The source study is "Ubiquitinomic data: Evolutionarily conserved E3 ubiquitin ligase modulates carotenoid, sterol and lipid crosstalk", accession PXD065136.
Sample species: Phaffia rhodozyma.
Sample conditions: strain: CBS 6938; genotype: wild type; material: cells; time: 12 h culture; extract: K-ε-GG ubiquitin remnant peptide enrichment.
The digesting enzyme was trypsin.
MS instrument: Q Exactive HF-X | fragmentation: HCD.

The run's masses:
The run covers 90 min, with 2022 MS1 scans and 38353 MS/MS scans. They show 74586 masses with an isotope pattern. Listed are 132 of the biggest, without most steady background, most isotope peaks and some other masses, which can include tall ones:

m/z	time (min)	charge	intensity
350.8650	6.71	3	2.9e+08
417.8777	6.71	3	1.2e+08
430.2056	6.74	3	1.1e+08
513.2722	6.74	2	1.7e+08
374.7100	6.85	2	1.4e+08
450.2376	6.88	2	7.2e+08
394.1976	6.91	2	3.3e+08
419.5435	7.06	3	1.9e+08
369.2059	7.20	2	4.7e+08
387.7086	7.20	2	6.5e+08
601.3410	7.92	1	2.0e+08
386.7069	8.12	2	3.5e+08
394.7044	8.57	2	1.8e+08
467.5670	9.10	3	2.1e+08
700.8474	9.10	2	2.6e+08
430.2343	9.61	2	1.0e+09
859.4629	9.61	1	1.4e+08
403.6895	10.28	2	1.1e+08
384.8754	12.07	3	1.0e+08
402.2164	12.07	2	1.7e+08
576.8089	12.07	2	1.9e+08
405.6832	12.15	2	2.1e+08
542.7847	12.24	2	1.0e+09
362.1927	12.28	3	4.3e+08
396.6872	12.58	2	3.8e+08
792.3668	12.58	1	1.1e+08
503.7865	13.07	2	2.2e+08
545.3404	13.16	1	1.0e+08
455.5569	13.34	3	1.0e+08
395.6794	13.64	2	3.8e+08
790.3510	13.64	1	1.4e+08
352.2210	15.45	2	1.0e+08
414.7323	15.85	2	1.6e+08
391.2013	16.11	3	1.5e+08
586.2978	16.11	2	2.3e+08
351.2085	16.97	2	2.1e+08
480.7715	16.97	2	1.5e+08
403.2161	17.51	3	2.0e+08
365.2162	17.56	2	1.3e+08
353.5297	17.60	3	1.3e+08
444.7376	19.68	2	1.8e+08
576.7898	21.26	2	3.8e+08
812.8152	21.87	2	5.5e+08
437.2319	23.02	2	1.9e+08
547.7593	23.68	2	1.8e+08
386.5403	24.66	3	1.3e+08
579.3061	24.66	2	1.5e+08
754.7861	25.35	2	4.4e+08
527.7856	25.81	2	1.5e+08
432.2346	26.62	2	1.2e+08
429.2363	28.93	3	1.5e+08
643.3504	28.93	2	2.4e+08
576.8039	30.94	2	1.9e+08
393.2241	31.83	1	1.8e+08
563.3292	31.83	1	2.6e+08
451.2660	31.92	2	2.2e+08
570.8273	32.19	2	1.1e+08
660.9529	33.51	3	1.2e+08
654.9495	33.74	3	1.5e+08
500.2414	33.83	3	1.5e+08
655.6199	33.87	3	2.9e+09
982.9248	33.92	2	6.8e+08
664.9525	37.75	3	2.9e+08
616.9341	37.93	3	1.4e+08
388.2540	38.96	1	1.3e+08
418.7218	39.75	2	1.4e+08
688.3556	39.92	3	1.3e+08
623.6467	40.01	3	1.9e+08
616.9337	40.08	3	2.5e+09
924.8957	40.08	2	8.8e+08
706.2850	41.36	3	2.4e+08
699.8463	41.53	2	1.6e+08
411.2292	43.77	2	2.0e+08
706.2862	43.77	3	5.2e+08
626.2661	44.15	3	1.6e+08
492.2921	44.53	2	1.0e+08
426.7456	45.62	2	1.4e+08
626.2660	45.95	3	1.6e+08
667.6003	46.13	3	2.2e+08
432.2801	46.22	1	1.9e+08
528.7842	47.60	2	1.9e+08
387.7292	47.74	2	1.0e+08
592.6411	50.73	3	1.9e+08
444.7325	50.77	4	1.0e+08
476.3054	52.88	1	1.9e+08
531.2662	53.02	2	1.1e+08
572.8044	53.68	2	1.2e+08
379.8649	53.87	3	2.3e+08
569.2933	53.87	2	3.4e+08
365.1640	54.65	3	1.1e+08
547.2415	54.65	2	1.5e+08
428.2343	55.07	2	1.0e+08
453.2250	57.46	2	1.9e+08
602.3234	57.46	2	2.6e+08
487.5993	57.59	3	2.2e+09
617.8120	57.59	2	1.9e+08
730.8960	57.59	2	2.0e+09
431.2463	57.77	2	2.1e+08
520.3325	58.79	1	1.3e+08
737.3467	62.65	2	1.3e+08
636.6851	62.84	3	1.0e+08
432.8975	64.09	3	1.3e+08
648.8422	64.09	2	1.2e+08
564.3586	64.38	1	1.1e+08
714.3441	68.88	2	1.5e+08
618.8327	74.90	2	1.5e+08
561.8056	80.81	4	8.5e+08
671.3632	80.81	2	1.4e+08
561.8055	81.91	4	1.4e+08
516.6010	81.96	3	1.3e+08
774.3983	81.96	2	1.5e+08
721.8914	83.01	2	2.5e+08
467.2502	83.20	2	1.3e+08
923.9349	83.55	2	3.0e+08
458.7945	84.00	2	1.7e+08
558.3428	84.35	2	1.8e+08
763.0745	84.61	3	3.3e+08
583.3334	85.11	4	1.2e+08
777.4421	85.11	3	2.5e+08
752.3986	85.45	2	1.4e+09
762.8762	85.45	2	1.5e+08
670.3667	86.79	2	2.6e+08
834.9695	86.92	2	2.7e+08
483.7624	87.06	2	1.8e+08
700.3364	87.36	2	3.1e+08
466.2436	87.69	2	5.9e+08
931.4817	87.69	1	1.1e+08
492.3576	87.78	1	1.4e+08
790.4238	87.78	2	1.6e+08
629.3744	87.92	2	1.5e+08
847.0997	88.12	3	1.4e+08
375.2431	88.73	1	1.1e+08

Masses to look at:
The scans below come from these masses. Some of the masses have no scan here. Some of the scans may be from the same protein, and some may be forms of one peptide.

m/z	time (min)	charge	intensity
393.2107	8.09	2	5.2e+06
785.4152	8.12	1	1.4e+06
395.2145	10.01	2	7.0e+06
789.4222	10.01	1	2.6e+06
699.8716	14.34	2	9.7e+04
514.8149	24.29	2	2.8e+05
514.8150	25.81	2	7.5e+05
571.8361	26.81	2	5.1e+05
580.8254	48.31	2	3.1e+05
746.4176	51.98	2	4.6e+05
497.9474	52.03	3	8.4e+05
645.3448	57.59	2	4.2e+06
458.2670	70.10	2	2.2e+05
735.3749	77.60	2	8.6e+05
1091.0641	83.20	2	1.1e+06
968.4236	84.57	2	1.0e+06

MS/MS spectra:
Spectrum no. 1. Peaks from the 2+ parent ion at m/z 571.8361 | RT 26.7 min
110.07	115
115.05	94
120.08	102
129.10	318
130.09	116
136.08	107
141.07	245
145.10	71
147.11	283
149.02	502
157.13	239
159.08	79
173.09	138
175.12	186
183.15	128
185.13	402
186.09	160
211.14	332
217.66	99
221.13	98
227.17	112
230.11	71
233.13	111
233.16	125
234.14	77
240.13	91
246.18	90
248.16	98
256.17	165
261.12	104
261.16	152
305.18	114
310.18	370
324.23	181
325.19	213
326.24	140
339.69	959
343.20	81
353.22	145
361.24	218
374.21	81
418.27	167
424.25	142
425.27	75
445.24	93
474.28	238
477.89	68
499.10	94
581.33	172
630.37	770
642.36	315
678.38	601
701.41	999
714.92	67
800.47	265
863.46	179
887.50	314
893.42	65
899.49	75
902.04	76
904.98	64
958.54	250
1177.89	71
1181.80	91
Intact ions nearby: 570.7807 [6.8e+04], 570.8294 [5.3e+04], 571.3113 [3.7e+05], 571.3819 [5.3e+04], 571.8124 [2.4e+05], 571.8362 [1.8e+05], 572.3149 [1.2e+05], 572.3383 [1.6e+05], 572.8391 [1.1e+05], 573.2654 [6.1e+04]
Peak assignments: {"y1": 175.12, "y3": 474.28, "y5": 630.37, "y6": 701.41, "y7": 800.47, "y8": 887.50, "y9": 958.54, "b2": 185.13, "b3": 256.17, "b4": 343.20, "b4-H2O": 325.19, "b5-H2O": 424.25, "a2": 157.13, "internal-AAS": 230.11}
Proposed sequence: LAASVAGVGK[GG]R (prob. 0.99)
From: Ribosomal protein L19 (A0A0F7SLK1, Phaffia rhodozyma)

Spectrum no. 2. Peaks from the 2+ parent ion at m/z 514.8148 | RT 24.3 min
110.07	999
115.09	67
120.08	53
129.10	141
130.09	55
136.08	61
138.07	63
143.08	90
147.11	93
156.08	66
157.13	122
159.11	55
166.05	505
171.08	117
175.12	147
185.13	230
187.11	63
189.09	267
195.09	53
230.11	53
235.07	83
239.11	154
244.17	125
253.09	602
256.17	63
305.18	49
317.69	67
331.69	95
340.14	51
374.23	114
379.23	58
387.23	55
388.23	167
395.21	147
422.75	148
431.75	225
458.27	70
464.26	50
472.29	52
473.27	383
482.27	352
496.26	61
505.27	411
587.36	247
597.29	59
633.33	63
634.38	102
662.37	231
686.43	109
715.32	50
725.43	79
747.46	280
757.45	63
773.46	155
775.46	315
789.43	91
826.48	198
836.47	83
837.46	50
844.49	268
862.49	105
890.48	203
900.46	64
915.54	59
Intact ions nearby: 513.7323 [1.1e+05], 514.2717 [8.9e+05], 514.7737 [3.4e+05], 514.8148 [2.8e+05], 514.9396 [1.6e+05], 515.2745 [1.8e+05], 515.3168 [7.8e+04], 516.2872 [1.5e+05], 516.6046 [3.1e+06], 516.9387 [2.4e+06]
Relative to scan 1, the neutral mass is about 114.04 Da lighter. The peaks in common include scan 1's b2, b3 and y1. Moved by the same mass: that scan's y6 to 587.36, y7 to 686.43, y8 to 773.46, y9 to 844.49.
Peak assignments: {"y1": 175.12, "y6": 587.36, "y7": 686.43, "y8": 773.46, "y8^2": 387.23, "y9": 844.49, "y10": 915.54, "y10^2": 458.27, "b2": 185.13, "b3": 256.17, "a2": 157.13}
Proposed sequence: LAASVAGVGKR (prob. 0.99)
From: Ribosomal protein L19 (A0A0F7SLK1, Phaffia rhodozyma)

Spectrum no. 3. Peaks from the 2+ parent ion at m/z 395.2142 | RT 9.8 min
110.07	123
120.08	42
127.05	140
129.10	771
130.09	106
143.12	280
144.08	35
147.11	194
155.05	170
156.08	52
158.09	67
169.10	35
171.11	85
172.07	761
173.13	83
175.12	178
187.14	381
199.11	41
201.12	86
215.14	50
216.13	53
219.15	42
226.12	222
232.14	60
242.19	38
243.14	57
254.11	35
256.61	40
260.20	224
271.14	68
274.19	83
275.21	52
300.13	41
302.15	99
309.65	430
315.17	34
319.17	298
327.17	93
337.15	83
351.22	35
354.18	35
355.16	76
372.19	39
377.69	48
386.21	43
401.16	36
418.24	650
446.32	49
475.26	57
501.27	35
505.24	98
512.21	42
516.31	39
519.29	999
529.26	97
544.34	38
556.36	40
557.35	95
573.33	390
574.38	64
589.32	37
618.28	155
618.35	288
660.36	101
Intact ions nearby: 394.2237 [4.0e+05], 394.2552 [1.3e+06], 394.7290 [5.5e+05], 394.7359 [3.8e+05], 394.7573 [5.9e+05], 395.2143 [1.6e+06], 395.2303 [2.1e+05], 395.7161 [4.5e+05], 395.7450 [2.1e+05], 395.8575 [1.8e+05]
Peak assignments: {"y1": 175.12, "y2": 232.14, "y3": 319.17, "y4": 418.24, "y5": 519.29, "y6": 618.35, "b2": 172.07, "b3": 271.14, "b4": 372.19, "y1-NH3": 158.09, "y3-NH3": 302.15, "y5-H2O": 501.27, "b2-NH3": 155.05, "b3-NH3": 254.11, "b4-H2O": 354.18, "b4-NH3": 355.16, "a2": 144.08, "a3": 243.14, "internal-VT-CO": 173.13, "internal-VT": 201.12}
Proposed sequence: GNVTVSGR (prob. 0.99)
From: Argininosuccinate synthase (A0A0F7SMM1, Phaffia rhodozyma)
Likely interfering peptide: KADVDLK (2+, m/z 394.73): y1 147.11, y2 260.20, b3 315.17, b5 529.26, y5 589.32, y6 660.36

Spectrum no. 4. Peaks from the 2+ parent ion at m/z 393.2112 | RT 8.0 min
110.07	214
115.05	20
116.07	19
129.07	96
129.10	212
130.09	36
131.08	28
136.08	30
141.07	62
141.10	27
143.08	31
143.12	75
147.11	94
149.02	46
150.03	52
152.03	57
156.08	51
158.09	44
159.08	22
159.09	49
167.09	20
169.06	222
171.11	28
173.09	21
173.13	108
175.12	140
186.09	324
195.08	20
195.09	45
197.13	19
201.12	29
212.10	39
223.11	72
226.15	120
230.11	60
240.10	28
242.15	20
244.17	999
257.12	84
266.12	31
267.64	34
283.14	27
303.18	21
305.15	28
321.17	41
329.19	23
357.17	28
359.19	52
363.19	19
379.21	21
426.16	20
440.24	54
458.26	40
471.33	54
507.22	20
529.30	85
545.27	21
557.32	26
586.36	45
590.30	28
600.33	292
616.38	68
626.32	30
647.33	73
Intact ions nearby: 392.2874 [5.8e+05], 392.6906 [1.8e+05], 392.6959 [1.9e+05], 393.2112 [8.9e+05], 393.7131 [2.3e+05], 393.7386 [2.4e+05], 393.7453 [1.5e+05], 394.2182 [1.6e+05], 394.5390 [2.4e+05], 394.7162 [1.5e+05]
Peak assignments: {"y1": 147.11, "y2": 244.17, "y3": 359.19, "y4": 458.26, "y5": 529.30, "y6": 600.33, "b2": 186.09, "b3": 257.12, "y1-H2O": 129.10, "y1-NH3": 130.09, "y2-H2O": 226.15, "b2-NH3": 169.06, "b3-NH3": 240.10, "a2": 158.09, "internal-AA": 143.08, "internal-AV-CO": 143.12, "internal-AV": 171.11, "internal-AAV": 242.15}
Proposed sequence: GQAAVDPK (prob. 0.99)
From: Argininosuccinate synthase (A0A0F7SMM1, Phaffia rhodozyma)

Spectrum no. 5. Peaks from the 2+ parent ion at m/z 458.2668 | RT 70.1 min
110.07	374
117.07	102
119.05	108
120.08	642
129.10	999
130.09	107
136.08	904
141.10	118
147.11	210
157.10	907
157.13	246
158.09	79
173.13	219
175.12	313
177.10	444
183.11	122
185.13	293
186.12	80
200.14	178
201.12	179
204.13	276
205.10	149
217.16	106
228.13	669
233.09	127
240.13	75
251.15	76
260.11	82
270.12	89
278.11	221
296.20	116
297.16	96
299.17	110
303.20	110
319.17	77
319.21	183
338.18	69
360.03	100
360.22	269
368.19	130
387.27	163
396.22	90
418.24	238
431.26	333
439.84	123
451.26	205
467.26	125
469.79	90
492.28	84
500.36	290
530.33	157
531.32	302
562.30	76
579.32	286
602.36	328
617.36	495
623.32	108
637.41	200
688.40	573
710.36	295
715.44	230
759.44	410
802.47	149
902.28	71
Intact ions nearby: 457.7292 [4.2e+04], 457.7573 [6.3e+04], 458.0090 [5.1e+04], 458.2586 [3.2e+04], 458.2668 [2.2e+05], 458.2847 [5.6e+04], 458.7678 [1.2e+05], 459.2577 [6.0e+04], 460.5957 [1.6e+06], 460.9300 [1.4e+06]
Peak assignments: {"y1": 147.11, "y2": 204.13, "y3": 303.20, "y4": 360.22, "y5": 431.26, "y6": 530.33, "y7": 617.36, "y8": 688.40, "y9": 759.44, "b1": 157.10, "b2": 228.13, "b3": 299.17, "y1-NH3": 130.09, "y2-H2O": 186.12, "b4-H2O": 368.19, "b5-H2O": 467.26, "a1": 129.10, "a2": 200.14}
Proposed sequence: [Carbamyl]-LAASVAGVGK (prob. 0.90)
From: Ribosomal protein L19 (A0A0F7SLK1, Phaffia rhodozyma)

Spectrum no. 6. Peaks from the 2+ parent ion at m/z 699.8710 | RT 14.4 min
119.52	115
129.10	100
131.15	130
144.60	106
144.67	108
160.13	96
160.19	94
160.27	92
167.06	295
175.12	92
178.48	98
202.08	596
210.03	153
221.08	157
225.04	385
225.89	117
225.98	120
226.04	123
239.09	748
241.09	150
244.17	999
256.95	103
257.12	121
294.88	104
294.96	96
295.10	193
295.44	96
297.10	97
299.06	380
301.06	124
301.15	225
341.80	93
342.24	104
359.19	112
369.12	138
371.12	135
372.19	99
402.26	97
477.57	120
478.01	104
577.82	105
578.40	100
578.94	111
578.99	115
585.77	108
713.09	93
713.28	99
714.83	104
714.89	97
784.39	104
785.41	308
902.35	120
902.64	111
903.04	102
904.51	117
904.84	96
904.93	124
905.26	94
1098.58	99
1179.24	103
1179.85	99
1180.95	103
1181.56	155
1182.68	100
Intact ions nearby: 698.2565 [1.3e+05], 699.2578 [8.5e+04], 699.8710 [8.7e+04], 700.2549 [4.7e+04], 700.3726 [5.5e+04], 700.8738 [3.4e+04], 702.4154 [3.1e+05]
Peak assignments: {"y2": 244.17, "y3": 359.19, "y8": 785.41, "y10": 1098.58, "b2": 202.08, "b3": 301.15, "b4": 372.19, "y1-H2O": 129.10}
Proposed sequence: SNVAK[GG]GQAAVDPK (prob. 0.99)
From: Argininosuccinate synthase (A0A0F7SMM1, Phaffia rhodozyma)

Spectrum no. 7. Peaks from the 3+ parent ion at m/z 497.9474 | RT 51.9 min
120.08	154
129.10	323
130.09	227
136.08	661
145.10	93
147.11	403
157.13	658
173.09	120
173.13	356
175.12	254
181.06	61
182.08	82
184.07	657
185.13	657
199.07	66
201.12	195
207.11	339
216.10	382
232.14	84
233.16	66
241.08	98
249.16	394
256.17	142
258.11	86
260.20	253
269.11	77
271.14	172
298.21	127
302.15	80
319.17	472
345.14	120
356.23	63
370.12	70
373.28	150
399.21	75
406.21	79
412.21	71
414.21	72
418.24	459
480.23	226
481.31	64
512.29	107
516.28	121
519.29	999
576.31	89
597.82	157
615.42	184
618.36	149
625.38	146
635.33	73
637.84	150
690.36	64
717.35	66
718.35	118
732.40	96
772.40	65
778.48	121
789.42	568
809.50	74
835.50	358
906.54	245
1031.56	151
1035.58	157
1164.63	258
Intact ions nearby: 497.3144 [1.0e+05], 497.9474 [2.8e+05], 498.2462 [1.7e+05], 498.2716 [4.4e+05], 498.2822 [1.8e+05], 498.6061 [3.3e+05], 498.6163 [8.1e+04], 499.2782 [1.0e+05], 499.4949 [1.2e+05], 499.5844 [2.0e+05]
Relative to scan 3, this peptide measures about 702.41 Da heavier. Recurring here: that scan's y1, y2, y3, y4, y5 and y6.
Peak assignments: {"y1": 175.12, "y2": 232.14, "y3": 319.17, "y4": 418.24, "y5": 519.29, "y6": 618.36, "y7": 732.40, "y8": 789.42, "y9": 1031.56, "y9^2": 516.28, "y10^2": 597.82, "b2": 185.13, "b3": 298.21, "y3-NH3": 302.15, "y8-NH3": 772.40, "a2": 157.13, "internal-VT-CO": 173.13, "internal-VT": 201.12, "internal-GNV": 271.14, "internal-YK[GG]": 406.21, "internal-K[GG]GN": 414.21, "internal-LYK[GG]G": 576.31, "imm. Y": 136.08}
Proposed sequence: LALYK[GG]GNVTVSGR (prob. 0.99)
From: Argininosuccinate synthase (A0A0F7SMM1, Phaffia rhodozyma)

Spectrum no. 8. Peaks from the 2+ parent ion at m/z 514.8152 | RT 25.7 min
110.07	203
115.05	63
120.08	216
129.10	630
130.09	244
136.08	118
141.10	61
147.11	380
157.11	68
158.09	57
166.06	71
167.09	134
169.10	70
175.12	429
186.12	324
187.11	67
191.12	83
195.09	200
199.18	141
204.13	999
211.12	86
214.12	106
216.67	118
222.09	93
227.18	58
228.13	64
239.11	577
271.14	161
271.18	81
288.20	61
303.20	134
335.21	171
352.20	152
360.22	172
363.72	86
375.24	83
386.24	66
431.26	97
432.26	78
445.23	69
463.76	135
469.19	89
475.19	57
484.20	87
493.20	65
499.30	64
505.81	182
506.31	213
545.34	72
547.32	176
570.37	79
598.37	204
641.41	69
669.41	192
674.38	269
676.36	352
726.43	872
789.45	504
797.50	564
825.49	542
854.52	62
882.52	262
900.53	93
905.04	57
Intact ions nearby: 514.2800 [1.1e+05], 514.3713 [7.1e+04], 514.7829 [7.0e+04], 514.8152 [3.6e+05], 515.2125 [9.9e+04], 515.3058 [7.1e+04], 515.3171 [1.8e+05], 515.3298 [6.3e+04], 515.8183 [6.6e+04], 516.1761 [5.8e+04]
Relative to scan 5, the neutral mass is about 113.10 Da heavier. Recurring here: that scan's y1, y2, y3, y4 and y5.
Peak assignments: {"y1": 147.11, "y2": 204.13, "y3": 303.20, "y4": 360.22, "y5": 431.26, "b5": 499.30, "b6": 598.37, "b7": 669.41, "b7^2": 335.21, "b8": 726.43, "b8^2": 363.72, "b9": 825.49, "b10": 882.52, "y1-H2O": 129.10, "y1-NH3": 130.09, "y2-H2O": 186.12, "y2-NH3": 187.11, "a6": 570.37, "a7": 641.41, "a9": 797.50, "a10": 854.52, "prec-H2O^2": 505.81, "prec-NH3^2": 506.31, "internal-GVG": 214.12, "internal-VAG": 228.13}
Proposed sequence: RLAASVAGVGK (prob. 0.99)
From: Ribosomal protein L19 (A0A0F7SLK1, Phaffia rhodozyma)

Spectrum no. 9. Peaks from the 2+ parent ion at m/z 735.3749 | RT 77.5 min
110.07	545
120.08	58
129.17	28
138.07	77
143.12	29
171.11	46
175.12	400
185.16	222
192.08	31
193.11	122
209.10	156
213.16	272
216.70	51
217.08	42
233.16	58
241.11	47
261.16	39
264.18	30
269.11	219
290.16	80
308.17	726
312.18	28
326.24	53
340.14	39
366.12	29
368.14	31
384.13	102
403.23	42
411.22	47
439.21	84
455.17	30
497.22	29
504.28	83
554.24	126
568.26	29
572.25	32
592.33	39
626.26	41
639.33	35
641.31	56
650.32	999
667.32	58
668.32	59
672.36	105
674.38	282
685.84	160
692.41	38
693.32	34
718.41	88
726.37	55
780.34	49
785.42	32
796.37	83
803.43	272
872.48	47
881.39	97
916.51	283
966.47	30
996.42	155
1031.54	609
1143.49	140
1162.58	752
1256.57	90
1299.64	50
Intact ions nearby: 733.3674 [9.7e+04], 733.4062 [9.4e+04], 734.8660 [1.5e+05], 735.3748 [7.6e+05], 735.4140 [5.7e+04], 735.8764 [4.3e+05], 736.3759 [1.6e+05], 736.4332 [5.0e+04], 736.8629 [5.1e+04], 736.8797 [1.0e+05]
Peak assignments: {"y1": 175.12, "y3": 403.23, "y4": 504.28, "y6": 674.38, "y7": 803.43, "y8": 916.51, "y9": 1031.54, "y10": 1162.58, "y11": 1299.64, "y11^2": 650.32, "y12^2": 685.84, "b2": 171.11, "b3": 308.17, "b4": 439.21, "b5": 554.24, "b6": 667.32, "b7": 796.37, "b9": 966.47, "y7-H2O": 785.42, "y11-H2O^2": 641.31, "b3-H2O": 290.16, "a2": 143.12, "a4": 411.22, "a6": 639.33, "prec-H2O^2": 726.37, "internal-AH": 209.10, "internal-HM-CO": 241.11, "internal-HM": 269.11, "internal-AHM": 340.14, "internal-HMD": 384.13, "internal-AHMD": 455.17, "internal-HMDL": 497.22, "imm. H": 110.07}
Proposed sequence: VAHMDLEGLTLDR (prob. 0.99)
From: Argininosuccinate synthase (A0A0F7SMM1, Phaffia rhodozyma)

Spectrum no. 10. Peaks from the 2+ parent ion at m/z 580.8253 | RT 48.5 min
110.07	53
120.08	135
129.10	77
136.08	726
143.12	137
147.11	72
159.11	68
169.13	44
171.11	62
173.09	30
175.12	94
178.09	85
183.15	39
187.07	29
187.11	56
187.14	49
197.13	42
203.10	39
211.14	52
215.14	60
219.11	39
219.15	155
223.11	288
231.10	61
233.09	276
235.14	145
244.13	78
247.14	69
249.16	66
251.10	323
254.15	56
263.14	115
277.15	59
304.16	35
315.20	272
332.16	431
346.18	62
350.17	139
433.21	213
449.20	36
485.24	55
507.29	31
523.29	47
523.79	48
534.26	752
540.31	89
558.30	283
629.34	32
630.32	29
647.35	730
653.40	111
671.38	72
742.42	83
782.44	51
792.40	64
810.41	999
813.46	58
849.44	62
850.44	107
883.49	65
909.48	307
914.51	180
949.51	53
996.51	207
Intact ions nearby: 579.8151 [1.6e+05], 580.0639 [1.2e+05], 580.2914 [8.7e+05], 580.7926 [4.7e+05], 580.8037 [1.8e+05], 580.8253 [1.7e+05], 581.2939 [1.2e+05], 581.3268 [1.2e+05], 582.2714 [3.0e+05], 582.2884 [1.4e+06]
Peak assignments: {"y1": 175.12, "y5": 558.30, "y6": 671.38, "y7": 742.42, "y8": 813.46, "y9": 914.51, "y10^2": 507.29, "b2": 247.14, "a2": 219.15, "imm. F": 120.08}
Proposed sequence: FVTAAIPASQR (prob. 0.90)
From: Argininosuccinate synthase (A0A0F7SMM1, Phaffia rhodozyma)

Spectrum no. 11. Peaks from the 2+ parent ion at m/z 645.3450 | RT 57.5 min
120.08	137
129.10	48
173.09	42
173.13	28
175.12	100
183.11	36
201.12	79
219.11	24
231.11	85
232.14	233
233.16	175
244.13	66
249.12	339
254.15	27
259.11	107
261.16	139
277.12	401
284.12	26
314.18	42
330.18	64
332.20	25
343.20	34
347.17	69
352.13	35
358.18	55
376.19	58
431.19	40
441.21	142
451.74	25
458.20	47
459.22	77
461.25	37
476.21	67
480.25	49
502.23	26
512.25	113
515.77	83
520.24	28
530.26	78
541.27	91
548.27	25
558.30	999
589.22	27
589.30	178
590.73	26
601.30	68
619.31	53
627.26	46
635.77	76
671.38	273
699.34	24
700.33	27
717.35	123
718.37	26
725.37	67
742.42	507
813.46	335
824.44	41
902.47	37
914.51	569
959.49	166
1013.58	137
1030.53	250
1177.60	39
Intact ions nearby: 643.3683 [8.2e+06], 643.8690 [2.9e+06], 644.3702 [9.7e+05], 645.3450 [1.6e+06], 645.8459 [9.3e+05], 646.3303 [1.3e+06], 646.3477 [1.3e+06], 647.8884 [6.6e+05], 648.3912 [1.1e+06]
Relative to scan 10, this peptide measures about 129.04 Da heavier. Recurring here: that scan's y1, y5, y6, y7, y8 and y9. Shifted by that mass: scan 10's b2 to 376.19 (b3 here).
Peak assignments: {"y1": 175.12, "y4": 461.25, "y5": 558.30, "y6": 671.38, "y7": 742.42, "y8": 813.46, "y9": 914.51, "y10": 1013.58, "b2": 277.12, "b3": 376.19, "b5": 548.27, "b6": 619.31, "y5-NH3": 541.27, "b2-H2O": 259.11, "b3-H2O": 358.18, "b4-H2O": 459.22, "b5-H2O": 530.26, "b6-H2O": 601.30, "a2": 249.12, "internal-TA": 173.09, "internal-VT-CO": 173.13, "internal-VT-H2O": 183.11, "internal-VT": 201.12, "internal-TAA": 244.13, "internal-VTAA": 343.20, "imm. F": 120.08}
Proposed sequence: EFVTAAIPASQR (prob. 0.99)
From: Argininosuccinate synthase (A0A0F7SMM1, Phaffia rhodozyma)

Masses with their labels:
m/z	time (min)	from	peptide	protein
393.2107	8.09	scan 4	GQAAVDPK	Argininosuccinate synthase (A0A0F7SMM1)
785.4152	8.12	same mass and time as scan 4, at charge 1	GQAAVDPK	Argininosuccinate synthase (A0A0F7SMM1)
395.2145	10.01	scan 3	GNVTVSGR	Argininosuccinate synthase (A0A0F7SMM1)
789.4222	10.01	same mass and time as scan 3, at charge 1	GNVTVSGR	Argininosuccinate synthase (A0A0F7SMM1)
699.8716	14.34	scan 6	SNVAK[GG]GQAAVDPK	Argininosuccinate synthase (A0A0F7SMM1)
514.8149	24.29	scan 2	LAASVAGVGKR	Ribosomal protein L19 (A0A0F7SLK1)
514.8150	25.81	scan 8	RLAASVAGVGK	Ribosomal protein L19 (A0A0F7SLK1)
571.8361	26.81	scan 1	LAASVAGVGK[GG]R	Ribosomal protein L19 (A0A0F7SLK1)
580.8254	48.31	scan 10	FVTAAIPASQR	Argininosuccinate synthase (A0A0F7SMM1)
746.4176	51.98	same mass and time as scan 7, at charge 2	LALYK[GG]GNVTVSGR	Argininosuccinate synthase (A0A0F7SMM1)
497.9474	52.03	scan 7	LALYK[GG]GNVTVSGR	Argininosuccinate synthase (A0A0F7SMM1)
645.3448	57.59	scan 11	EFVTAAIPASQR	Argininosuccinate synthase (A0A0F7SMM1)
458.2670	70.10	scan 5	[Carbamyl]-LAASVAGVGK	Ribosomal protein L19 (A0A0F7SLK1)
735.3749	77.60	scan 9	VAHMDLEGLTLDR	Argininosuccinate synthase (A0A0F7SMM1)
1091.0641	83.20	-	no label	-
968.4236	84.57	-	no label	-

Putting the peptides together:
- Scans 1, 2, 5 and 8: 3 peptides of Ribosomal protein L19 (A0A0F7SLK1, Phaffia rhodozyma). These scans cover residues 12-23 of its 197 residues.
- Scans 3, 4, 6, 7, 9, 10 and 11: 7 peptides of Argininosuccinate synthase (A0A0F7SMM1, Phaffia rhodozyma). These scans cover residues 295-307, 336-347, 355-367 and 409-421 of its 428 residues.